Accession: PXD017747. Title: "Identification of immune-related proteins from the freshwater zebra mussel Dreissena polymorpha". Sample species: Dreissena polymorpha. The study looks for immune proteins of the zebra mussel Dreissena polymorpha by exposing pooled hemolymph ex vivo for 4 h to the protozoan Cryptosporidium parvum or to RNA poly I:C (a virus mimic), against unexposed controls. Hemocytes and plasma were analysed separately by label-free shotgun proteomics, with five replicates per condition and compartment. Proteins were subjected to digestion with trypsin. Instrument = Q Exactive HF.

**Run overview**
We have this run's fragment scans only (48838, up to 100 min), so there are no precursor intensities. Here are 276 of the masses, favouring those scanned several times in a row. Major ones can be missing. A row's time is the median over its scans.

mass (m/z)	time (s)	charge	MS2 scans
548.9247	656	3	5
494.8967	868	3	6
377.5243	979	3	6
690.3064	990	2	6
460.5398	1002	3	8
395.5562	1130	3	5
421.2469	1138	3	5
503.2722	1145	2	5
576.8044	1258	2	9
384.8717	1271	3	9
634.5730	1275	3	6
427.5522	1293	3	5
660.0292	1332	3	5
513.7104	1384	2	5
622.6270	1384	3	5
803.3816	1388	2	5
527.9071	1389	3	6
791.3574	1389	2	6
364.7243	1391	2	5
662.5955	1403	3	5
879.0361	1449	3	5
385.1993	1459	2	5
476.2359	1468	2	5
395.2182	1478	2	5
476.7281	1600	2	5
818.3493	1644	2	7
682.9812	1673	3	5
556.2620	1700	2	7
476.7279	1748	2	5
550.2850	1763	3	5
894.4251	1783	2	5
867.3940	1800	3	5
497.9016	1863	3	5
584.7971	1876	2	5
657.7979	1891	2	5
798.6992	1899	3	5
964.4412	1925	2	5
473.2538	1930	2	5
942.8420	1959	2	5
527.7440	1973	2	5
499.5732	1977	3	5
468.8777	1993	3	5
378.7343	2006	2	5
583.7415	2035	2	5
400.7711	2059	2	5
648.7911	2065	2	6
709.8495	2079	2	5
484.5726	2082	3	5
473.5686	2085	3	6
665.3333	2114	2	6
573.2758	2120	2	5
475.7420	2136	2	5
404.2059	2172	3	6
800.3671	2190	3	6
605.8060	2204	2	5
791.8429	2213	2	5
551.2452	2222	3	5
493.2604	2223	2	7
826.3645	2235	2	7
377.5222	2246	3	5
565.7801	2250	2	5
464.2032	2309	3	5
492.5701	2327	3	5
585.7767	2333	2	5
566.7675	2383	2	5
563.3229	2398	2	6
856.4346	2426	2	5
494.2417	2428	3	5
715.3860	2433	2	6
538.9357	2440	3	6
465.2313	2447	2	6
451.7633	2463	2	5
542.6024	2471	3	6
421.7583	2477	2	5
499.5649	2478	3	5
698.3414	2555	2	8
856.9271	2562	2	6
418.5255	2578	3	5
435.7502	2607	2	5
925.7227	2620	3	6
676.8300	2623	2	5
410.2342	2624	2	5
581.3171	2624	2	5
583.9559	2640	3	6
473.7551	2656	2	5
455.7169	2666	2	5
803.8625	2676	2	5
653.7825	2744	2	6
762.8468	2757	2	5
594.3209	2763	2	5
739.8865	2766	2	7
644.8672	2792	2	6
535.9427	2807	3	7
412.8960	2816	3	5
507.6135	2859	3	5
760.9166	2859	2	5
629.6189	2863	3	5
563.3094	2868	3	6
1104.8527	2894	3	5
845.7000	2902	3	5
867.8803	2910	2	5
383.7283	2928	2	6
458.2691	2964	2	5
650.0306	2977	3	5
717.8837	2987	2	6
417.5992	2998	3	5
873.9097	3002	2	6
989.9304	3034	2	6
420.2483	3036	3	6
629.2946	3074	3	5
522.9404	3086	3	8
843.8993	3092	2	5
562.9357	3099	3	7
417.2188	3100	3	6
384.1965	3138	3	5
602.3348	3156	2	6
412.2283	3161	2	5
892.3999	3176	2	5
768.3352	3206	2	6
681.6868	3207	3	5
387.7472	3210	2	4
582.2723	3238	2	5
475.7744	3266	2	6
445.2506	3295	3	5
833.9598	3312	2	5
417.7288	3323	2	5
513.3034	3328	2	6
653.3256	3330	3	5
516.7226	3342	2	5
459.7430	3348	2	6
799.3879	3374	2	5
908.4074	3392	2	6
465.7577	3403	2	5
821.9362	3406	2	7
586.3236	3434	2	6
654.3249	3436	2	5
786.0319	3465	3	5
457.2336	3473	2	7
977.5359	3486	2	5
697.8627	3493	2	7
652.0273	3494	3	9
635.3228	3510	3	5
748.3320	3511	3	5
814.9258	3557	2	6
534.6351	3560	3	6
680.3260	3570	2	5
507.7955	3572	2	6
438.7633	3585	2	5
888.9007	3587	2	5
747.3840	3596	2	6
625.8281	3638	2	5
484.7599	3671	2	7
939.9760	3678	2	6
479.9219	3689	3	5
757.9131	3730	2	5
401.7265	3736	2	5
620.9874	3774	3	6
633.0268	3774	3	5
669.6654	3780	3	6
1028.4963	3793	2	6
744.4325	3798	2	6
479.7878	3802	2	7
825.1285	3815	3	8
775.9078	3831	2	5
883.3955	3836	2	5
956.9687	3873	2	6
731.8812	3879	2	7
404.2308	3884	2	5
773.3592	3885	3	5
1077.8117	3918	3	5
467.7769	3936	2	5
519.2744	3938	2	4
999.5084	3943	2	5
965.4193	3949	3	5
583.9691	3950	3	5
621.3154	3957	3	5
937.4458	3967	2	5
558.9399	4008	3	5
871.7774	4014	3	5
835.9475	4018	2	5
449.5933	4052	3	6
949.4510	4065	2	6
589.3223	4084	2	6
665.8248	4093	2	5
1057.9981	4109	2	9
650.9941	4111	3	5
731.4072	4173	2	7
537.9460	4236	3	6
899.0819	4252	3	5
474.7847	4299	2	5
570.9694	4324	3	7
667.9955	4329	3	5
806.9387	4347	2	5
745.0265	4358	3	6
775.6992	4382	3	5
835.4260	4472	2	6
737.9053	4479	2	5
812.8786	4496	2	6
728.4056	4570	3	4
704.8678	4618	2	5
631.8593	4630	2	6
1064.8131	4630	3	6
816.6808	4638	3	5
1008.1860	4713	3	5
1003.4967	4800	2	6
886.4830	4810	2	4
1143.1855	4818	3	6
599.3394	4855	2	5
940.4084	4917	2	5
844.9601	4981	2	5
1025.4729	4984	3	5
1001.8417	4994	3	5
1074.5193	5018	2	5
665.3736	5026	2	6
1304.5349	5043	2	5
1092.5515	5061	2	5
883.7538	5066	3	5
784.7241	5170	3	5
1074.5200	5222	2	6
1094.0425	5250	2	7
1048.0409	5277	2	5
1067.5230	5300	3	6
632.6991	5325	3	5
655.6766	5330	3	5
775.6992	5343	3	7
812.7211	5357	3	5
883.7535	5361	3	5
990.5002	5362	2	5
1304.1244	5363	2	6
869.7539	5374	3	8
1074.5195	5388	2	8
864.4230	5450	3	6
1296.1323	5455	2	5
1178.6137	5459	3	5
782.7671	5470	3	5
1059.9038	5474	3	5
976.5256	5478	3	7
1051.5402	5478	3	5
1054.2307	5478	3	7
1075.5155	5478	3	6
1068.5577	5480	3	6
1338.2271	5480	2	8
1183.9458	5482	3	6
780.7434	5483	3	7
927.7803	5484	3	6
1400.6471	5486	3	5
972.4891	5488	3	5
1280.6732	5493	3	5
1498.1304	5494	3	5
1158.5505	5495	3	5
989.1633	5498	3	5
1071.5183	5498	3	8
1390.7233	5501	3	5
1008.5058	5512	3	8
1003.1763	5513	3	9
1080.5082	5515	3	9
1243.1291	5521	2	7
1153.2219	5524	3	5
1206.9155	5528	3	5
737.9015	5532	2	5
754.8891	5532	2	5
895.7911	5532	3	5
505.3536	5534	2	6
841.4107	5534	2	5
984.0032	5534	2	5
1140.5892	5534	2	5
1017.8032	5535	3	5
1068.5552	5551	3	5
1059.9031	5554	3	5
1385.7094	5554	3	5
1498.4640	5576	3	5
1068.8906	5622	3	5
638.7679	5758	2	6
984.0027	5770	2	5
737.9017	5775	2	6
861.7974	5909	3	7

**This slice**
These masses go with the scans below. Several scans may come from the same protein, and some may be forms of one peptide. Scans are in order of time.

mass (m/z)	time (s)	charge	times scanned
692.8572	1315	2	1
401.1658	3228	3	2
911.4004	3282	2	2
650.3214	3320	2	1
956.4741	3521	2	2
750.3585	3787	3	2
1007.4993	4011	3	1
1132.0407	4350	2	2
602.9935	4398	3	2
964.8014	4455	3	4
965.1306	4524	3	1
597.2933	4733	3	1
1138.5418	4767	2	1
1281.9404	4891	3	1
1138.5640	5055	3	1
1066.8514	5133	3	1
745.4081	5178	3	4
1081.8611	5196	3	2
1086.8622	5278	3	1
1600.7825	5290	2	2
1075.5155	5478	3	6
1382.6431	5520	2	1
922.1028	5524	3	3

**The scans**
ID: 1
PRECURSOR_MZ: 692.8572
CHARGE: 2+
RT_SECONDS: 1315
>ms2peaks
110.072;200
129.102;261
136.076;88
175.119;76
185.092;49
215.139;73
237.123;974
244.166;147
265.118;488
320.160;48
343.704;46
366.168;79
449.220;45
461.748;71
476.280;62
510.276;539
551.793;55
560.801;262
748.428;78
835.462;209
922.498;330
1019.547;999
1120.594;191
Candidate: TYTPSSSK[+57.0215]SLTR (prob. 0.70)
Peak assignments:
| m/z | ion |
|---|---|
| 1019.547 | y9 |
| 237.123 | a2 |
| 510.276 | y9(2+) |
| 265.118 | b2 |
| 922.498 | y8 |
| 560.801 | y10(2+) |
| 835.462 | y7 |
| 1120.594 | y10 |
| 136.076 | imm Y |
| 366.168 | b3 |
| 748.428 | y6 |
| 175.119 | y1 |
| 215.139 | LT internal |
| 461.748 | y8(2+) |
| 476.280 | y4 |
| 551.793 | y10-18(2+) |
| 185.092 | PS internal |

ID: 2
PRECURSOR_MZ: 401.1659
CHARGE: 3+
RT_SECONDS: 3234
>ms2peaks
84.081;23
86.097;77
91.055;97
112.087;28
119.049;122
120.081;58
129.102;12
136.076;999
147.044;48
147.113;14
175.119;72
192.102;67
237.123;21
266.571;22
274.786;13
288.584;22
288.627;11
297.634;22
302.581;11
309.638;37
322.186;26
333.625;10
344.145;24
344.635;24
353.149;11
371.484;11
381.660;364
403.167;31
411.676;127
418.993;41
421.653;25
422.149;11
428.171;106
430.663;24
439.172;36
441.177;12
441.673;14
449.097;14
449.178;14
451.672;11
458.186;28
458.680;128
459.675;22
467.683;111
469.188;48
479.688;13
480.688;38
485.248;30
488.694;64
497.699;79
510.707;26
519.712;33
Candidate: YTDGEIYFR + a calcium ion in place of two protons (+37.947 Da) (site open) (prob. 0.60)
Peak assignments:
| m/z | ion |
|---|---|
| 136.076 | imm Y |
| 411.676 | y6(2+) |
| 86.097 | imm L/I |
| 175.119 | y1 |
| 120.081 | imm F |
| 469.188 | y7(2+) |
| 519.712 | y8(2+) |
| 403.167 | y6-17(2+) |
| 485.248 | y3 |
| 112.087 | imm R-17 |
| 510.707 | y8-18(2+) |
| 322.186 | y2 |
| 237.123 | a2 |
| 274.786 | y6(3+) |

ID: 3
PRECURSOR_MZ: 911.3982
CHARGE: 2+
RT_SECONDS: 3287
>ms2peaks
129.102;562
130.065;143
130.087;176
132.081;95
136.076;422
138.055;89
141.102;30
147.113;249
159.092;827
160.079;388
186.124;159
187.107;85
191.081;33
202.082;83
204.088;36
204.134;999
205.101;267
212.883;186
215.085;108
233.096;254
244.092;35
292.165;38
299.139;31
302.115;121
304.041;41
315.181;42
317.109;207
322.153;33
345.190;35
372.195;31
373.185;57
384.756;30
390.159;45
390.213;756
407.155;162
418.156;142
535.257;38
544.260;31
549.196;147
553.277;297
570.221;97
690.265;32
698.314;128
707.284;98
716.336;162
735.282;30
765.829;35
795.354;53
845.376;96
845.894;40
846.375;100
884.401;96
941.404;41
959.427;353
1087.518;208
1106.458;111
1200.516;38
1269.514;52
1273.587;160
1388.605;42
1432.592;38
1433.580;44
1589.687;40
Candidate: MTSNDWKNEYYWGK (prob. 0.99)
Peak assignments:
| m/z | ion |
|---|---|
| 204.134 | y2 |
| 159.092 | imm W |
| 390.213 | y3 |
| 129.102 | y1-18 |
| 136.076 | imm Y |
| 959.427 | y7 |
| 553.277 | y4 |
| 205.101 | a2 |
| 233.096 | b2 |
| 147.113 | y1 |
| 1087.518 | y8 |
| 317.109 | SND internal |
| 130.087 | y1-17 |
| 716.336 | y5 |
| 407.155 | NEY internal |
| 1273.587 | y9 |
| 186.124 | y2-18 |
| 549.196 | b5 |
| 418.156 | TSND internal |
| 302.115 | b3-18 |
| 1106.458 | b9 |
| 215.085 | b2-18 |
| 846.375 | y6+i |
| 707.284 | a6 |
| 570.221 | NEYY internal |
| 845.376 | y6 |
| 187.107 | y2-17 |
| 202.082 | SN internal |
| 373.185 | y3-17 |
| 795.354 | y12(2+) |
| 1269.514 | b10 |
| 315.181 | WK internal |
| 1388.605 | y10 |
| 941.404 | y7-18 |
| 845.894 | y13(2+) |
| 1589.687 | y12 |
| 1432.592 | b11 |
| 535.257 | y8-18(2+) |
| 244.092 | NE internal |
| 544.260 | y8(2+) |
| 735.282 | b6 |

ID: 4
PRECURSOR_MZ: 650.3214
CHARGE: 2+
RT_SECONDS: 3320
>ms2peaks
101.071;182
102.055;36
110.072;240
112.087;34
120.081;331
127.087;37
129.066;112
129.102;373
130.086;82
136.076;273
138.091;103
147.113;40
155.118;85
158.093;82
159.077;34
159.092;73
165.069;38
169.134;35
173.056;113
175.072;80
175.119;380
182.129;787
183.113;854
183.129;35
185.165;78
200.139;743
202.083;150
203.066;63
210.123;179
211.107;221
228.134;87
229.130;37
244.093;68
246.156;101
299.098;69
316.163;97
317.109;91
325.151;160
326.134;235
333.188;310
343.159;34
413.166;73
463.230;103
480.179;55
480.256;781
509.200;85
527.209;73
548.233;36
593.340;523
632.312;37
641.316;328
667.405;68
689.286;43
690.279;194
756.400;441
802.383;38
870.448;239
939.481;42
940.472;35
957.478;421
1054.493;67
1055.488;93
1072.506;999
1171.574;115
Candidate: QVDSNYIFSAR (prob. 0.99)
Peak assignments:
| m/z | ion |
|---|---|
| 1072.506 | y9 |
| 480.256 | y4 |
| 200.139 | a2 |
| 593.340 | y5 |
| 756.400 | y6 |
| 957.478 | y8 |
| 175.119 | y1 |
| 120.081 | imm F |
| 641.316 | precursor-18(2+) |
| 333.188 | y3 |
| 136.076 | imm Y |
| 870.448 | y7 |
| 326.134 | b3-17 |
| 211.107 | b2-17 |
| 690.279 | b6-17 |
| 101.071 | a1 |
| 210.123 | b2-18 |
| 325.151 | b3-18 |
| 202.083 | SN internal |
| 1171.574 | y10 |
| 463.230 | y4-17 |
| 246.156 | y2 |
| 316.163 | y3-17 |
| 1055.488 | y9-17 |
| 317.109 | DSN internal |
| 228.134 | b2 |
| 158.093 | y1-17 |
| 175.072 | DS-28 internal |
| 413.166 | b4-17 |
| 527.209 | b5-17 |
| 299.098 | DSN-18 internal |
| 1054.493 | b9 |
| 203.066 | DS internal |
| 689.286 | b6-18 |
| 229.130 | y2-17 |
| 159.077 | SA internal |
| 112.087 | imm R-17 |
| 343.159 | b3 |

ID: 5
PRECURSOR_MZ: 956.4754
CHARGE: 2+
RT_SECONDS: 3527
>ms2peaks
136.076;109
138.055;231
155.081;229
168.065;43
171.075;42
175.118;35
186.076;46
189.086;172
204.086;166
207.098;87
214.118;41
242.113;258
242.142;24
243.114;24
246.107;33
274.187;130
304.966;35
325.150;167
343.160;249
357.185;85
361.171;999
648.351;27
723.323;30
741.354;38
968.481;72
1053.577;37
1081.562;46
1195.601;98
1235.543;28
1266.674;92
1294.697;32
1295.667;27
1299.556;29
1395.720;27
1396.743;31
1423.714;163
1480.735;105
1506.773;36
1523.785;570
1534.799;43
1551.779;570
Candidate: EARPGTELNLNVEGAPGST (prob. 0.99)
Peak assignments:
| m/z | ion |
|---|---|
| 361.171 | y4 |
| 1523.785 | a15 |
| 1551.779 | b15 |
| 242.113 | PGS internal |
| 343.160 | y4-18 |
| 155.081 | PG internal |
| 189.086 | y2-18 |
| 1423.714 | b13 |
| 1480.735 | b14 |
| 1195.601 | b11 |
| 207.098 | y2 |
| 357.185 | b3 |
| 968.481 | b9 |
| 1081.562 | b10 |
| 214.118 | NV internal |
| 741.354 | b7 |
| 246.107 | y3-18 |
| 1395.720 | a13 |

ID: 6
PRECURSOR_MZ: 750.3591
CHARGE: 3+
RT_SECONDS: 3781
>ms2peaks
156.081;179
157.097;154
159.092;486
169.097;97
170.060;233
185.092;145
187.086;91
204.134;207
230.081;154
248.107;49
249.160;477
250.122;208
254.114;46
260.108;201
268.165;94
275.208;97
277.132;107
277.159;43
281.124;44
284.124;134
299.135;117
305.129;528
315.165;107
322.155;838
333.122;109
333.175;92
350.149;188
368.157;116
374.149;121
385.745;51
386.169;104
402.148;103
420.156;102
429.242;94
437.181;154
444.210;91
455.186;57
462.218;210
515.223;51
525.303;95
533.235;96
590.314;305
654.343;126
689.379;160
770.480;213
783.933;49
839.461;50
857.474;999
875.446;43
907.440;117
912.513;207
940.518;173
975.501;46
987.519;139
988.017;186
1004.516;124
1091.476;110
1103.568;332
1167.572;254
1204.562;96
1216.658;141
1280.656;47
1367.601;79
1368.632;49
Candidate: WYSPSNSFIYM[+15.9949]PAVKEEGK (prob. 0.99)
Peak assignments:
| m/z | ion |
|---|---|
| 857.474 | y8 |
| 322.155 | a2 |
| 159.092 | imm W |
| 1103.568 | y10-64 |
| 590.314 | y5 |
| 1167.572 | y10 |
| 462.218 | y4 |
| 204.134 | y2 |
| 350.149 | b2 |
| 689.379 | y6 |
| 157.097 | SP-28 internal |
| 437.181 | b3 |
| 185.092 | SP internal |
| 1216.658 | y11-64 |
| 654.343 | PAVKEE internal |
| 1004.516 | y9 |
| 299.135 | PSN internal |
| 315.165 | y3-18 |
| 386.169 | SPSN internal |
| 169.097 | PA internal |
| 533.235 | PSNSF internal |
| 525.303 | PAVKE internal |
| 429.242 | y8(2+) |
| 268.165 | PAV internal |
| 333.175 | y3 |
| 444.210 | y4-18 |
| 839.461 | y8-18 |
| 1280.656 | y11 |
| 281.124 | PSN-18 internal |

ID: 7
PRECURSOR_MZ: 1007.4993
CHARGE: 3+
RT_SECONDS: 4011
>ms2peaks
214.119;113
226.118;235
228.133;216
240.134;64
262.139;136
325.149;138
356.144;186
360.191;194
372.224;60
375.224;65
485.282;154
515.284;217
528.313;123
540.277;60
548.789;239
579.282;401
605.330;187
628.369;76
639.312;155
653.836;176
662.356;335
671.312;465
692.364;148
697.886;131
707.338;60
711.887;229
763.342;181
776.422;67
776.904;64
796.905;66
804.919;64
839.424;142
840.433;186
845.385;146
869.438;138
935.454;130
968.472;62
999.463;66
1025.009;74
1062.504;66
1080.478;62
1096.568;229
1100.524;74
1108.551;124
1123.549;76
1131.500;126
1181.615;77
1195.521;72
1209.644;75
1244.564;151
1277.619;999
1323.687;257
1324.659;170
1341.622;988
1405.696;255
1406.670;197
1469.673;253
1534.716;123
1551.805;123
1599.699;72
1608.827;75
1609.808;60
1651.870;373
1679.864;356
Candidate: KEARPGTELNLNVEGAPGSTC[+57.0215]FIGM[+15.9949]LDK (prob. 0.99)
Peak assignments:
| m/z | ion |
|---|---|
| 1277.619 | y12-64 |
| 1341.622 | y12 |
| 671.312 | y12(2+) |
| 579.282 | y5 |
| 1651.870 | a16 |
| 1679.864 | b16 |
| 662.356 | b12(2+) |
| 1323.687 | b12 |
| 1469.673 | y14 |
| 548.789 | b10(2+) |
| 226.118 | GAP internal |
| 1096.568 | b10 |
| 711.887 | b13(2+) |
| 515.284 | y5-64 |
| 228.133 | LN internal |
| 605.330 | b11(2+) |
| 840.433 | b16(2+) |
| 653.836 | b12-17(2+) |
| 639.312 | y12-64(2+) |
| 485.282 | b4 |
| 1244.564 | y11 |
| 692.364 | y6 |
| 839.424 | y7 |
| 869.438 | b8 |
| 262.139 | y2 |
| 1551.805 | b14 |
| 1534.716 | y15-64 |
| 214.119 | NV internal |
| 628.369 | y6-64 |
| 1123.549 | y10-64 |
| 1608.827 | b15 |
| 1209.644 | b11 |
| 1100.524 | y9 |
| 999.463 | y8 |
| 375.224 | y3 |
| 804.919 | b15(2+) |
| 240.134 | b2-18 |
| 540.277 | b10-17(2+) |

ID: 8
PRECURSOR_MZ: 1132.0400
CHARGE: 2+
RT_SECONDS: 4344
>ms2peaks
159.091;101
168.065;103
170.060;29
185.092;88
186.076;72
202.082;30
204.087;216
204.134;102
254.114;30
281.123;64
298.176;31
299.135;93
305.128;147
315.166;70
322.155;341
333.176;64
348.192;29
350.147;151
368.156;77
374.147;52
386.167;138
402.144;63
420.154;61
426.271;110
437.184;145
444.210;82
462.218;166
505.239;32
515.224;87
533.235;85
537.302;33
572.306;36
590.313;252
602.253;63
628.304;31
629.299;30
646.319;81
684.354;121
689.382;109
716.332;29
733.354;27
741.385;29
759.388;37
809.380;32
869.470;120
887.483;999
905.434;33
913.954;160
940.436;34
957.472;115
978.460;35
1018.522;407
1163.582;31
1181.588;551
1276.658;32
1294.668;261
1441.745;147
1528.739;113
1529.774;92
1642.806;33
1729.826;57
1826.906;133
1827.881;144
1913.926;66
Candidate: unknown

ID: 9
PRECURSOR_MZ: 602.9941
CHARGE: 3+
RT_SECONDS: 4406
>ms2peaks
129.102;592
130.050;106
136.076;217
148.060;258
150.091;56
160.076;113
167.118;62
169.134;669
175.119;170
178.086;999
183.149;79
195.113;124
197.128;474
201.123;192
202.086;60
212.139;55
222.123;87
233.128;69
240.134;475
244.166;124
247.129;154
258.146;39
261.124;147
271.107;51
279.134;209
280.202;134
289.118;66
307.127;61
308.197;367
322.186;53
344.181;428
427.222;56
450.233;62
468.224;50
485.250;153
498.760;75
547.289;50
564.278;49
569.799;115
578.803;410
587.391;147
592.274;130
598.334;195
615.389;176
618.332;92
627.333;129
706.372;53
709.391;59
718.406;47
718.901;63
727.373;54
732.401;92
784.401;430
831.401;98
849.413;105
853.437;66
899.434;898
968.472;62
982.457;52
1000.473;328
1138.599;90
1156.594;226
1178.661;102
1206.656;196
Candidate: EKPDELHPPLPPLPVE (prob. 0.90)
Peak assignments:
| m/z | ion |
|---|---|
| 240.134 | b2-18 |
| 344.181 | y3 |
| 578.803 | b10(2+) |
| 308.197 | PPL internal |
| 148.060 | y1 |
| 1156.594 | b10 |
| 615.389 | PPLPPL internal |
| 247.129 | y2 |
| 592.274 | PDELH internal |
| 627.333 | b11(2+) |
| 569.799 | b10-18(2+) |
| 130.050 | y1-18 |
| 849.413 | b7 |
| 831.401 | b7-18 |
| 618.332 | b11-18(2+) |
| 732.401 | b13(2+) |
| 1138.599 | b10-18 |
| 258.146 | b2 |

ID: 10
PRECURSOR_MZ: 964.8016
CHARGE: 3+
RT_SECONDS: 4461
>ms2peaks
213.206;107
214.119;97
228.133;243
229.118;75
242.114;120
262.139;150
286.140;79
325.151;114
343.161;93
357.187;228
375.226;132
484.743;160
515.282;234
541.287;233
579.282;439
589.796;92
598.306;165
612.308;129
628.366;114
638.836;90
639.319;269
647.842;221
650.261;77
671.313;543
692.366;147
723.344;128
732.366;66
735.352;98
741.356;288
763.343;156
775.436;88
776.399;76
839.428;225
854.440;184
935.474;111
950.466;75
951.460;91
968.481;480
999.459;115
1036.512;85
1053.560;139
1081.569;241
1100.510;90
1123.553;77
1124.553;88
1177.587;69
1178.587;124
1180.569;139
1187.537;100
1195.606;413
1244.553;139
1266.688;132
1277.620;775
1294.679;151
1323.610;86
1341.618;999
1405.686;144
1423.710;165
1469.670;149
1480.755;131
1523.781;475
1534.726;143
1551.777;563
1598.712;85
Against scan 7, this peptide measures about 128.09 Da lighter. Shared peaks include scan 7's y6, y7, y8, y9, y11, y12, y12(2+) and y14. Shifted by that mass, divided by the ion's charge: that scan's b4 to 357.187 (b3 here), b8 to 741.356 (b7 here), b10 to 968.481 (b9 here), b10(2+) to 484.743 (b9(2+) here), b11 to 1081.569 (b10 here).
Candidate: EARPGTELNLNVEGAPGSTC[+57.0215]FIGM[+15.9949]LDK (prob. 0.99)
Peak assignments:
| m/z | ion |
|---|---|
| 1341.618 | y12 |
| 1277.620 | y12-64 |
| 1551.777 | b15 |
| 671.313 | y12(2+) |
| 968.481 | b9 |
| 1523.781 | a15 |
| 579.282 | y5 |
| 1195.606 | b11 |
| 741.356 | b7 |
| 639.319 | b12-17(2+) |
| 228.133 | LN internal |
| 1081.569 | b10 |
| 515.282 | y5-64 |
| 541.287 | b10(2+) |
| 357.187 | b3 |
| 839.428 | y7 |
| 647.842 | b12(2+) |
| 854.440 | b8 |
| 598.306 | b11(2+) |
| 1423.710 | b13 |
| 484.743 | b9(2+) |
| 1294.679 | b12 |
| 262.139 | y2 |
| 1469.670 | y14 |
| 692.366 | y6 |
| 1405.686 | b13-18 |
| 1534.726 | b15-17 |
| 1244.553 | y11 |
| 1180.569 | y11-64 |
| 375.226 | y3 |
| 1266.688 | a12 |
| 1480.755 | b14 |
| 612.308 | b6 |
| 723.344 | b7-18 |
| 1178.587 | b11-17 |
| 242.114 | PGS internal |
| 999.459 | y8 |
| 325.151 | NVE-18 internal |
| 628.366 | y6-64 |
| 1187.537 | y10 |
| 735.352 | y14(2+) |
| 214.119 | NV internal |
| 343.161 | NVE internal |
| 589.796 | b11-17(2+) |
| 951.460 | b9-17 |
| 638.836 | b12-18(2+) |
| 1100.510 | y9 |
| 1124.553 | y10-64+i |
| 775.436 | y7-64 |
| 1323.610 | y12-18 |
| 1598.712 | y15 |
| 1036.512 | y9-64 |
| 286.140 | VEG internal |
| 650.261 | PGSTC[+57.0215]F internal |
| 1123.553 | y10-64 |
| 776.399 | b15(2+) |
| 229.118 | VE internal |
| 950.466 | b9-18 |
| 1177.587 | b11-18 |
| 732.366 | b14-17(2+) |

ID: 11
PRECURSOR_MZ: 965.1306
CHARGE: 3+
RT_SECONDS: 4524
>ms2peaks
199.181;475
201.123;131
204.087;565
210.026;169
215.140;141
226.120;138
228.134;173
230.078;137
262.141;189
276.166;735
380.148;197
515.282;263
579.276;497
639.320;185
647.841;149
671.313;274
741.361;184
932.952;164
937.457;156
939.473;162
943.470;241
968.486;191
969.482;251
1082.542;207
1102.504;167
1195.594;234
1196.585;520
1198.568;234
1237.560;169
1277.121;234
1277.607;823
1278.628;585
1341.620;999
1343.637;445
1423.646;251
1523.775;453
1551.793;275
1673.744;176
Candidate: EARPGTELNLNVEGAPGSTC[+57.0215]FIGM[+15.9949]LDK isolated at M+1 (prob. 0.45) / EARPGTELNLN[+0.9840]VEGAPGSTC[+57.0215]FIGM[+15.9949]LDK (prob. 0.25) / EARPGTELN[+0.9840]LNVEGAPGSTC[+57.0215]FIGM[+15.9949]LDK (prob. 0.10)
Peak assignments (first sequence):
| m/z | ion |
|---|---|
| 1341.620 | y12 |
| 579.276 | y5 |
| 1523.775 | a15 |
| 1551.793 | b15 |
| 671.313 | y12(2+) |
| 515.282 | y5-64 |
| 969.482 | b9+i |
| 943.470 | precursor-64(3+) |
| 1195.594 | b11 |
| 968.486 | b9 |
| 262.141 | y2 |
| 639.320 | b12-17(2+) |
| 741.361 | b7 |
| 647.841 | b12(2+) |
| 226.120 | GAP internal |

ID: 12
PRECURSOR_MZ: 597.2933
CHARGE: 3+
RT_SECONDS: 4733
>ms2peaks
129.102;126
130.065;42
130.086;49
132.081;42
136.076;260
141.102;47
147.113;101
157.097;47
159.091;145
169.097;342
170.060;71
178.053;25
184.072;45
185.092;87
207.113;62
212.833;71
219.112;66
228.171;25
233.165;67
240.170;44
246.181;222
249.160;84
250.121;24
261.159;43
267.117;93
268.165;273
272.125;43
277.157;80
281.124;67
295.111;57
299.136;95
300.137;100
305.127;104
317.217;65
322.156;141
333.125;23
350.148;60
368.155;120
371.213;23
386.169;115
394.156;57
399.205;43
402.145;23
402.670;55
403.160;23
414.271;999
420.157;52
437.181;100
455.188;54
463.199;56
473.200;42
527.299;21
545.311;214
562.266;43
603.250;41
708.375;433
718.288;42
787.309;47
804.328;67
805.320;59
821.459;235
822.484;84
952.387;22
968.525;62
Compared with scan 6, this peptide measures about 459.20 Da lighter. Recurring here: that scan's b2 and b3. Moved by the same mass: scan 6's y9 to 545.311 (y5 here), y10 to 708.375 (y6 here), y11 to 821.459 (y7 here).
Candidate: WYSPSNSFIYMPAVK (prob. 0.99)
Peak assignments:
| m/z | ion |
|---|---|
| 414.271 | y4 |
| 708.375 | y6 |
| 169.097 | PA internal |
| 268.165 | PAV internal |
| 136.076 | imm Y |
| 821.459 | y7 |
| 246.181 | y2 |
| 545.311 | y5 |
| 159.091 | imm W |
| 322.156 | a2 |
| 129.102 | y1-18 |
| 386.169 | SPSN internal |
| 147.113 | y1 |
| 437.181 | b3 |
| 300.137 | MPA internal |
| 299.136 | PSN internal |
| 267.117 | YM-28 internal |
| 185.092 | SP internal |
| 281.124 | PSN-18 internal |
| 804.328 | b7-18 |
| 233.165 | FI-28 internal |
| 317.217 | y3 |
| 968.525 | y8 |
| 350.148 | b2 |
| 805.320 | b7-17 |
| 295.111 | YM internal |
| 463.199 | YMPA internal |
| 130.086 | y1-17 |
| 157.097 | SP-28 internal |
| 141.102 | PA-28 internal |
| 272.125 | SPS internal |
| 399.205 | MPAV internal |
| 261.159 | FI internal |
| 718.288 | b6-17 |
| 603.250 | b5-18 |
| 228.171 | y2-18 |
| 952.387 | b8-17 |

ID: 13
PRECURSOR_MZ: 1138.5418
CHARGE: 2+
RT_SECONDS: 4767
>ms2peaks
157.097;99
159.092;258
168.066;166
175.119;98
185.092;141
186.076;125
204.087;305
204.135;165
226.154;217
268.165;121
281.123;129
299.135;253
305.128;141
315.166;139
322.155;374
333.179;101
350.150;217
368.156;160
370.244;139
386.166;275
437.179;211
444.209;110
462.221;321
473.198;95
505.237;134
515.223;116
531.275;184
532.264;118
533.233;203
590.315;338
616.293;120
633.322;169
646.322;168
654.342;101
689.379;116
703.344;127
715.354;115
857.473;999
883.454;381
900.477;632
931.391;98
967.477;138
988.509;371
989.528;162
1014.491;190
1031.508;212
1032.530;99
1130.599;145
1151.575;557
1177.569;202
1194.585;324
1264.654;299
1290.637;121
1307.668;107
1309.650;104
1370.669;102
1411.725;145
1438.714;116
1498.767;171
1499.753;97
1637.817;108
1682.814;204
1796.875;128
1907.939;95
Candidate: unidentified

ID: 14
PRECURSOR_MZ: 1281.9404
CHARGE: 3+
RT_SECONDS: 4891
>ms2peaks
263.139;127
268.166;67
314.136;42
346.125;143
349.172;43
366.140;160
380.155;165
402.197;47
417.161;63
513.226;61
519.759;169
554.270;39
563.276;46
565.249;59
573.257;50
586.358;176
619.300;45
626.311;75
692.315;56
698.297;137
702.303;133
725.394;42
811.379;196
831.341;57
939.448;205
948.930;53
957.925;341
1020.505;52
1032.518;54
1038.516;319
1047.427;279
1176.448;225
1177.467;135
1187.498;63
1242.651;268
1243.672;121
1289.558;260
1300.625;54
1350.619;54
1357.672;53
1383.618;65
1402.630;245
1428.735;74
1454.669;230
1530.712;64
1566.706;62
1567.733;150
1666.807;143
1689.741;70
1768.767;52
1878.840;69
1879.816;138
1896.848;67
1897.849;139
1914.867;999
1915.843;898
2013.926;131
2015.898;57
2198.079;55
Candidate: YVPIGN[+0.9840]GEEIQVSEEAIVPESAQLLESEEHTDSDK isolated at M+1 (prob. 0.80)
Peak assignments:
| m/z | ion |
|---|---|
| 1914.867 | y17 |
| 957.925 | y17(2+) |
| 1047.427 | y9 |
| 1289.558 | y11 |
| 1402.630 | y12 |
| 1176.448 | y10 |
| 346.125 | SEE internal |
| 1897.849 | y17-17 |
| 702.303 | y6 |
| 2013.926 | y18 |
| 263.139 | b2 |
| 626.311 | PESAQL internal |
| 268.166 | PIG internal |
| 1896.848 | y17-18 |
| 1530.712 | y13 |
| 417.161 | SEEA internal |
| 565.249 | y5 |
| 831.341 | y7 |
| 2198.079 | y20 |
| 1300.625 | b12 |
| 948.930 | y17-18(2+) |
| 349.172 | y3 |
| 314.136 | PES internal |

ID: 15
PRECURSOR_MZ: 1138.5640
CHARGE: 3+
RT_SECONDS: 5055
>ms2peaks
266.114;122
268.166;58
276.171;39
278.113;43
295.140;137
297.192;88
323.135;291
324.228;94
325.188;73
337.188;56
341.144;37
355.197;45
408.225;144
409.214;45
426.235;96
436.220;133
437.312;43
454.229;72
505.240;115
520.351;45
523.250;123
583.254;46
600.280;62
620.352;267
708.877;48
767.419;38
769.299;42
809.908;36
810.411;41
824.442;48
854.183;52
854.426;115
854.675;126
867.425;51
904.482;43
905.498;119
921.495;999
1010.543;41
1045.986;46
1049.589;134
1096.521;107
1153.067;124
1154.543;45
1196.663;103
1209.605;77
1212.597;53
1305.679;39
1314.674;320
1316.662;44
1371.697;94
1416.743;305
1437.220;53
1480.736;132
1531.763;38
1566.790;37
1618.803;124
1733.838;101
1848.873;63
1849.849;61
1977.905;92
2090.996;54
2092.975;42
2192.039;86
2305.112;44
Candidate: EGPGLSMNPLLLTLEDDSDGYFKPGFPYKGR (prob. 0.99)
Peak assignments:
| m/z | ion |
|---|---|
| 921.495 | y8 |
| 1314.674 | y23(2+) |
| 1416.743 | y12 |
| 323.135 | b4-18 |
| 620.352 | y5 |
| 1049.589 | y9 |
| 436.220 | b5-18 |
| 1480.736 | y26(2+) |
| 1153.067 | y20(2+) |
| 1618.803 | y14 |
| 523.250 | b6-18 |
| 266.114 | b3-18 |
| 1096.521 | y19(2+) |
| 1196.663 | y10 |
| 1733.838 | y15 |
| 426.235 | a5 |
| 324.228 | PLL internal |
| 1371.697 | y24(2+) |
| 1977.905 | y17 |
| 2192.039 | y19 |
| 1209.605 | y21(2+) |
| 325.188 | NPL internal |
| 454.229 | b5 |
| 1848.873 | y16 |
| 600.280 | PGLSMN internal |
| 268.166 | PGL internal |
| 2090.996 | y18 |
| 1437.220 | y25(2+) |
| 867.425 | y15(2+) |
| 708.877 | y12(2+) |
| 824.442 | y7 |
| 1045.986 | y18(2+) |
| 355.197 | PGLS internal |
| 2305.112 | y20 |
| 437.312 | PLLL internal |
| 904.482 | y8-17 |
| 810.411 | y14(2+)+i |
| 276.171 | FK internal |
| 1305.679 | b13-18 |
| 767.419 | y6 |
| 1531.763 | y13 |
| 341.144 | b4 |
| 809.908 | y14(2+) |

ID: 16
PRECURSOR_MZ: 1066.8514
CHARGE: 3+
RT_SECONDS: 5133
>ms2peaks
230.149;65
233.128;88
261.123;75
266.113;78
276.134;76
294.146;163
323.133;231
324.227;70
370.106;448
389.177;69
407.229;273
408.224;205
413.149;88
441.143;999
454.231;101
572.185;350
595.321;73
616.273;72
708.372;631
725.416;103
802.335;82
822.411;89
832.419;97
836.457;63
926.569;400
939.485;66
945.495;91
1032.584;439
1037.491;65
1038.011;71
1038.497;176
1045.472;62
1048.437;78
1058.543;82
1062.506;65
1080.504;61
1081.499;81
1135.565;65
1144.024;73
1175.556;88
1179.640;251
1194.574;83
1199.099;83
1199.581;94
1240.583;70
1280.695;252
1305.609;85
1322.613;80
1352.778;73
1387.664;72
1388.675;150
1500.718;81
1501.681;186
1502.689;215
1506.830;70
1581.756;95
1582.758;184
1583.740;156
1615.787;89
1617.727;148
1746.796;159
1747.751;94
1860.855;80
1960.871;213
Candidate: EGPGLSM[+15.9949]NPLLLTLEDDSD[-18.0106]GYFKPGFPYK (prob. 0.25) / EGPGLSM[+15.9949]NPLLLTLEDDS[-18.0106]DGYFKPGFPYK (prob. 0.10)
Positional isomers that this scan does not fully resolve.
Peak assignments (first sequence):
| m/z | ion |
|---|---|
| 708.372 | y6 |
| 407.229 | y3 |
| 323.133 | b4-18 |
| 1502.689 | y13 |
| 1960.871 | y17 |
| 1746.796 | y15 |
| 1617.727 | y14 |
| 454.231 | b5 |
| 1199.099 | y21(2+) |
| 802.335 | b8 |
| 266.113 | b3-18 |
| 616.273 | PGLSM[+15.9949]N internal |
| 1387.664 | y12 |
| 324.227 | PLL internal |
| 1037.491 | y18(2+) |
| 836.457 | y7 |

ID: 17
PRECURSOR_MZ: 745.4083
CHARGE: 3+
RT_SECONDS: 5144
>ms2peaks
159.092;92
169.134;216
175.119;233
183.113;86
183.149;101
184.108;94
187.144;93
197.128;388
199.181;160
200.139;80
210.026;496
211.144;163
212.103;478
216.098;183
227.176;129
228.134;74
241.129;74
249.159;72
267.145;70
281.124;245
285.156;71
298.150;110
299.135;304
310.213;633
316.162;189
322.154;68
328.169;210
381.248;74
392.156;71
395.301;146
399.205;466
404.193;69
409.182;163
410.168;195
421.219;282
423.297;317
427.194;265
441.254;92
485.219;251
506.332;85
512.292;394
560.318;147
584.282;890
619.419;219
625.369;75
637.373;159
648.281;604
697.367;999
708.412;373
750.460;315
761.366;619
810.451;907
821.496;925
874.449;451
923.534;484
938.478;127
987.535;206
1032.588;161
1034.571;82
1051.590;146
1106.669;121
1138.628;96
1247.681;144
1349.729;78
Candidate: IPVLPVMAPNSQLLLYYM[+15.9949]R (prob. 0.99)
Peak assignments:
| m/z | ion |
|---|---|
| 697.367 | y5-64 |
| 821.496 | b8 |
| 810.451 | y6-64 |
| 584.282 | y4-64 |
| 310.213 | b3 |
| 761.366 | y5 |
| 648.281 | y4 |
| 923.534 | y7-64 |
| 399.205 | PVMA internal |
| 874.449 | y6 |
| 423.297 | b4 |
| 750.460 | b7 |
| 299.135 | PNS internal |
| 421.219 | y3-64 |
| 427.194 | PNSQ internal |
| 485.219 | y3 |
| 281.124 | PNS-18 internal |
| 175.119 | y1 |
| 619.419 | b6 |
| 328.169 | PVM internal |
| 987.535 | y7 |
| 211.144 | b2 |
| 1032.588 | b10 |
| 637.373 | PVLPVM internal |
| 395.301 | a4 |
| 1051.590 | y8-64 |
| 1247.681 | b12 |
| 183.149 | a2 |
| 1138.628 | y9-64 |
| 441.254 | LPVM internal |
| 506.332 | PVLPV internal |
| 1349.729 | y11-64 |
| 322.154 | y2 |

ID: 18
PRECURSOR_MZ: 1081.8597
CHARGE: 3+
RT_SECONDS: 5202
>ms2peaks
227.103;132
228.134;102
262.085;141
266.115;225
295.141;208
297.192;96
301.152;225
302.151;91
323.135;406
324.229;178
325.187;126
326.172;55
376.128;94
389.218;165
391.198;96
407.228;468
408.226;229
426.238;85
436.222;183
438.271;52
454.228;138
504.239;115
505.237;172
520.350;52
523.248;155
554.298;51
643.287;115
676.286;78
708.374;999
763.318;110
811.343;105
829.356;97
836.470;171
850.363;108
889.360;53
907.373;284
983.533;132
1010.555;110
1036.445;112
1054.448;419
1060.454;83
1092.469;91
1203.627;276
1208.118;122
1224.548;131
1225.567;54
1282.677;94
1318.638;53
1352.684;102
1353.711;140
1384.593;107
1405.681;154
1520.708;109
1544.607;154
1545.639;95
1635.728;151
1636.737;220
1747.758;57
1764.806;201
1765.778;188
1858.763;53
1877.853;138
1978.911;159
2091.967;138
Candidate: no confident match

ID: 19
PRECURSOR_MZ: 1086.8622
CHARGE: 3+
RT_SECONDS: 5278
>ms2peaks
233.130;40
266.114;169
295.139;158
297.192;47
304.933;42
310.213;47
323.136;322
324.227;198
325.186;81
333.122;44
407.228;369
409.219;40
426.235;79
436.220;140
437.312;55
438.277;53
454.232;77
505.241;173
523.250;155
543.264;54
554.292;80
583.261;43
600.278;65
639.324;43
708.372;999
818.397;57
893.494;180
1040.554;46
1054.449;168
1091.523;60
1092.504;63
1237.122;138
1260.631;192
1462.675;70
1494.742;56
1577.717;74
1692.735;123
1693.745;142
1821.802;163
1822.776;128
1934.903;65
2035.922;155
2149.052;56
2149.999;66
Candidate: EGPGLSMNPLLLTLEDDSDGYFK[+58.0055]PGFPYK (prob. 0.35)
Peak assignments:
| m/z | ion |
|---|---|
| 708.372 | y6 |
| 407.228 | y3 |
| 323.136 | b4-18 |
| 324.227 | PLL internal |
| 266.114 | b3-18 |
| 523.250 | b6-18 |
| 1693.745 | y14 |
| 436.220 | b5-18 |
| 1237.122 | y21(2+) |
| 1822.776 | y15 |
| 325.186 | NPL internal |
| 554.292 | y4 |
| 426.235 | a5 |
| 454.232 | b5 |
| 2149.999 | y18 |
| 600.278 | PGLSMN internal |
| 437.312 | PLLL internal |
| 333.122 | SMN internal |

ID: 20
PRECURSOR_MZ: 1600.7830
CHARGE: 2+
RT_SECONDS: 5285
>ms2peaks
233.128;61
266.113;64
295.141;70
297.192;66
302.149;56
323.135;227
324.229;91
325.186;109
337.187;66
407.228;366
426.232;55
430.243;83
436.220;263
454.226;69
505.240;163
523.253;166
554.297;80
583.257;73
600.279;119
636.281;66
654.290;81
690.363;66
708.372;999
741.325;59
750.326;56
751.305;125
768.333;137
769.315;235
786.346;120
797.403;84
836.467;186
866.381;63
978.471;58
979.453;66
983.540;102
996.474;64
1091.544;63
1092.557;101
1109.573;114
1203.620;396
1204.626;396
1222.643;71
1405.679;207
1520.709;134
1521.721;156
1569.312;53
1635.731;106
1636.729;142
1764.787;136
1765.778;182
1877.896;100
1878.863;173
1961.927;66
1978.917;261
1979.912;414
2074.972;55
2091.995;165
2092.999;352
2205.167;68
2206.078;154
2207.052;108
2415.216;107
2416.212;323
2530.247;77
Against scan 15, the neutral mass is about 213.12 Da lighter. The peaks in common include scan 15's b5. Shifted by that mass: scan 15's y5 to 407.228 (y3 here), y6 to 554.297 (y4 here), y8 to 708.372 (y6 here), y9 to 836.467 (y7 here), y10 to 983.540 (y8 here).
Candidate: EGPGLSMNPLLLTLEDDSDGYFKPGFPYK (prob. 0.99)
Peak assignments:
| m/z | ion |
|---|---|
| 708.372 | y6 |
| 1979.912 | b19-18 |
| 1204.626 | b12-18 |
| 1203.620 | y10 |
| 407.228 | y3 |
| 2092.999 | y18+i |
| 436.220 | b5-18 |
| 1978.917 | y17 |
| 769.315 | b8-17 |
| 323.135 | b4-18 |
| 1405.679 | y12 |
| 836.467 | y7 |
| 1765.778 | y15+i |
| 523.253 | b6-18 |
| 2091.995 | y18 |
| 1521.721 | y13+i |
| 1636.729 | y14+i |
| 768.333 | b8-18 |
| 1764.787 | y15 |
| 1520.709 | y13 |
| 786.346 | b8 |
| 600.279 | PGLSMN internal |
| 1109.573 | b11 |
| 325.186 | NPL internal |
| 2415.216 | y21 |
| 1635.731 | y14 |
| 983.540 | y8 |
| 324.229 | PLL internal |
| 430.243 | FKPG internal |
| 654.290 | b7-18 |
| 554.297 | y4 |
| 1222.643 | b12 |
| 454.226 | b5 |
| 979.453 | b10-17 |
| 996.474 | b10 |
| 266.113 | b3-18 |
| 866.381 | b9-17 |
| 1091.544 | b11-18 |
| 978.471 | b10-18 |
| 302.149 | PGF internal |
| 426.232 | a5 |
| 2074.972 | y18-17 |

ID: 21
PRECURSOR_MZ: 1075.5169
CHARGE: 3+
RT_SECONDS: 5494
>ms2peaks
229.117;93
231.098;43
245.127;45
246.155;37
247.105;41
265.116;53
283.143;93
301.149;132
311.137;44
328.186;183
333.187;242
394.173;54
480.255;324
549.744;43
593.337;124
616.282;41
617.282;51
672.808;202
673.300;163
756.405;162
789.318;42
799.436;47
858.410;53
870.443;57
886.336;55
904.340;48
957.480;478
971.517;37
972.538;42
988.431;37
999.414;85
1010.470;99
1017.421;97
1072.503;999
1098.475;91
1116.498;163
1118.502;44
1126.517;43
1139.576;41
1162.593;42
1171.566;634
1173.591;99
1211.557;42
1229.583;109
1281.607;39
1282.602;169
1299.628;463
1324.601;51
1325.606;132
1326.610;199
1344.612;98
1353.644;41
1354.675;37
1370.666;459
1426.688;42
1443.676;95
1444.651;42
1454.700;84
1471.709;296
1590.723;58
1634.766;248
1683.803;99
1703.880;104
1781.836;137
Compared with scan 4, the neutral mass is about 1924.90 Da heavier. Shared peaks include that scan's y3, y4, y5, y6, y7, y8, y9 and y10.
Candidate: EEGKC[+57.0215]GQDLVLDVFYTAQVDSNYIFSAR (prob. 0.99)
Peak assignments:
| m/z | ion |
|---|---|
| 1072.503 | y9 |
| 1171.566 | y10 |
| 957.480 | y8 |
| 1299.628 | y11 |
| 1370.666 | y12 |
| 480.255 | y4 |
| 1471.709 | y13 |
| 1634.766 | y14 |
| 333.187 | y3 |
| 672.808 | b12(2+) |
| 1326.610 | b12-18 |
| 328.186 | DLV internal |
| 1282.602 | y11-17 |
| 1116.498 | b10 |
| 756.405 | y6 |
| 1781.836 | y15 |
| 301.149 | TAQ internal |
| 593.337 | y5 |
| 1229.583 | b11 |
| 1344.612 | b12 |
| 1017.421 | b9 |
| 1443.676 | b13 |
| 229.117 | DL internal |
| 283.143 | FY-28 internal |
| 1098.475 | b10-18 |
| 999.414 | b9-18 |
| 1454.700 | y13-17 |
| 1590.723 | b14 |
| 870.443 | y7 |
| 886.336 | b8-18 |
| 265.116 | YT internal |
| 904.340 | b8 |
| 311.137 | FY internal |
| 231.098 | a2 |
| 549.744 | b10-18(2+) |
| 789.318 | b7 |
| 1211.557 | b11-18 |
| 247.105 | YT-18 internal |
| 1353.644 | y12-17 |
| 1281.607 | y11-18 |
| 246.155 | y2 |

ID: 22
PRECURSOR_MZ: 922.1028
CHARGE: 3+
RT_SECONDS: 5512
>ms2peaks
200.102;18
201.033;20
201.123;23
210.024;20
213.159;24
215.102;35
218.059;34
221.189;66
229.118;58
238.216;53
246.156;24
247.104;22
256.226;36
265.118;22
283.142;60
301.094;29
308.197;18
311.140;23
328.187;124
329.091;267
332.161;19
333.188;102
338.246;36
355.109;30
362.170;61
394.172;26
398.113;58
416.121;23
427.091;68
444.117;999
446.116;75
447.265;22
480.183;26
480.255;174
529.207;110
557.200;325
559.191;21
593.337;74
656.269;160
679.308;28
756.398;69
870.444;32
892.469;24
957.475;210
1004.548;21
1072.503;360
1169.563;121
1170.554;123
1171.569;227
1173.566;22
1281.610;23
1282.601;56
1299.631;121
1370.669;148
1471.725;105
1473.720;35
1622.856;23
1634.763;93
Compared with scan 21, the neutral mass is about 460.24 Da lighter. Shared peaks include scan 21's y7, y8, y9, y10, y11, y12, y13 and y14. Shifted by that mass: that scan's b10 to 656.269 (b6 here).
Candidate: C[+57.0215]GQ[-17.0265]DLVLDVFYTAQVDSNYIFSAR (prob. 0.75)
Peak assignments:
| m/z | ion |
|---|---|
| 444.117 | b4 |
| 1072.503 | y9 |
| 557.200 | b5 |
| 329.091 | b3 |
| 1171.569 | y10 |
| 957.475 | y8 |
| 480.255 | y4 |
| 656.269 | b6 |
| 1370.669 | y12 |
| 328.187 | DLV internal |
| 1299.631 | y11 |
| 529.207 | a5 |
| 1471.725 | y13 |
| 333.188 | y3 |
| 1634.763 | y14 |
| 593.337 | y5 |
| 756.398 | y6 |
| 427.091 | b4-17 |
| 362.170 | DVF internal |
| 283.142 | FY-28 internal |
| 229.118 | DL internal |
| 1282.601 | y11-17 |
| 215.102 | DV internal |
| 218.059 | b2 |
| 870.444 | y7 |
| 301.094 | a3 |
| 213.159 | LV internal |
| 246.156 | y2 |
| 311.140 | FY internal |
| 1281.610 | y11-18 |
| 201.123 | DL-28 internal |
| 416.121 | a4 |
| 265.118 | YT internal |
| 200.102 | AQ internal |

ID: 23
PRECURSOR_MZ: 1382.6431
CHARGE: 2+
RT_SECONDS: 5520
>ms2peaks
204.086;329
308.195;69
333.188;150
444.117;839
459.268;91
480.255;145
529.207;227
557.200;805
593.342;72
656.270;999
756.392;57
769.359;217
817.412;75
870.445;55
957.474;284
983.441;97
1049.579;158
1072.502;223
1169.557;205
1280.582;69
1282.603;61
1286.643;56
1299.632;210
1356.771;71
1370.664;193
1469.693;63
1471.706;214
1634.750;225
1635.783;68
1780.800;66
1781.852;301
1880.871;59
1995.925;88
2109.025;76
Against scan 21, this peptide measures about 460.26 Da lighter. Recurring here: scan 21's y7, y8, y9, y11, y12, y13, y14 and y15.
Candidate: C[+57.0215]GQ[-17.0265]DLVLDVFYTAQVDSNYIFSAR (prob. 0.70)
Peak assignments:
| m/z | ion |
|---|---|
| 656.270 | b6 |
| 444.117 | b4 |
| 557.200 | b5 |
| 1781.852 | y15 |
| 957.474 | y8 |
| 529.207 | a5 |
| 1634.750 | y14 |
| 1072.502 | y9 |
| 769.359 | b7 |
| 1471.706 | y13 |
| 1299.632 | y11 |
| 1370.664 | y12 |
| 333.188 | y3 |
| 480.255 | y4 |
| 983.441 | b9 |
| 1995.925 | y17 |
| 2109.025 | y18 |
| 593.342 | y5 |
| 1282.603 | y11-17 |
| 756.392 | y6 |
| 870.445 | y7 |

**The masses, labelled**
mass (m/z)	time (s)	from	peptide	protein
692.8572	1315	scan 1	TYTPSSSK[+57.0215]SLTR (uncertain)	Alpha-2-macroglobulin (A0A9D4K7I7), if the peptide is right
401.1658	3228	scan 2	YTDGEIYFR, carrying a calcium ion in place of two protons (+37.947 Da) at an undetermined site (uncertain)	Alpha-2-macroglobulin (A0A9D4K7I7), if the peptide is right
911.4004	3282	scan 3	MTSNDWKNEYYWGK	Alpha-2-macroglobulin (A0A9D4K7I7)
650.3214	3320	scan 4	QVDSNYIFSAR	Alpha-2-macroglobulin (A0A9D4K7I7)
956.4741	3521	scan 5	EARPGTELNLNVEGAPGST	Alpha-2-macroglobulin (A0A9D4K7I7)
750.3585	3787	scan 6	WYSPSNSFIYM[+15.9949]PAVKEEGK	Alpha-2-macroglobulin (A0A9D4K7I7)
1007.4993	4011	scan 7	KEARPGTELNLNVEGAPGSTC[+57.0215]FIGM[+15.9949]LDK	Alpha-2-macroglobulin (A0A9D4K7I7)
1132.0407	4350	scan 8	unknown	-
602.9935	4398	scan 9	EKPDELHPPLPPLPVE	Alpha-2-macroglobulin (A0A9D4K7I7)
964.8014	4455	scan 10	EARPGTELNLNVEGAPGSTC[+57.0215]FIGM[+15.9949]LDK	Alpha-2-macroglobulin (A0A9D4K7I7)
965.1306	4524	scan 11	EARPGTELNLNVEGAPGSTC[+57.0215]FIGM[+15.9949]LDK isolated at M+1 (only a guess)	Alpha-2-macroglobulin (A0A9D4K7I7), if the peptide is right
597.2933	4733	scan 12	WYSPSNSFIYMPAVK	Alpha-2-macroglobulin (A0A9D4K7I7)
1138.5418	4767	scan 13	unknown	-
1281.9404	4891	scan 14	YVPIGN[+0.9840]GEEIQVSEEAIVPESAQLLESEEHTDSDK isolated at M+1 (uncertain)	Alpha-2-macroglobulin (A0A9D4K7I7), if the peptide is right
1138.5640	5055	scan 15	EGPGLSMNPLLLTLEDDSDGYFKPGFPYKGR	Alpha-2-macroglobulin (A0A9D4K7I7)
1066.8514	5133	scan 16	EGPGLSM[+15.9949]NPLLLTLEDDSD[-18.0106]GYFKPGFPYK (only a guess)	Alpha-2-macroglobulin (A0A9D4K7I7), if the peptide is right
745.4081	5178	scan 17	IPVLPVMAPNSQLLLYYM[+15.9949]R	Alpha-2-macroglobulin (A0A9D4K7I7)
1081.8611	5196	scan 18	unknown	-
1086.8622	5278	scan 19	EGPGLSMNPLLLTLEDDSDGYFK[+58.0055]PGFPYK (only a guess)	Alpha-2-macroglobulin (A0A9D4K7I7), if the peptide is right
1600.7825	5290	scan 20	EGPGLSMNPLLLTLEDDSDGYFKPGFPYK	Alpha-2-macroglobulin (A0A9D4K7I7)
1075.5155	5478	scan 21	EEGKC[+57.0215]GQDLVLDVFYTAQVDSNYIFSAR	Alpha-2-macroglobulin (A0A9D4K7I7)
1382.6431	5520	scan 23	C[+57.0215]GQ[-17.0265]DLVLDVFYTAQVDSNYIFSAR (uncertain)	Alpha-2-macroglobulin (A0A9D4K7I7), if the peptide is right
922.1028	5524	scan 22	C[+57.0215]GQ[-17.0265]DLVLDVFYTAQVDSNYIFSAR (uncertain)	Alpha-2-macroglobulin (A0A9D4K7I7), if the peptide is right

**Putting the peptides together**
- Scans 3, 4, 5, 6, 7, 9, 10, 12, 15, 17, 20 and 21: 12 peptides of Alpha-2-macroglobulin (DPMN_107739, A0A9D4K7I7). These scans cover residues 363-393, 413-426, 486-528, 569-584, 662-680 and 709-736 of its 1786 residues. Scans 1, 2, 11, 14, 16, 19, 22 and 23 may belong here too.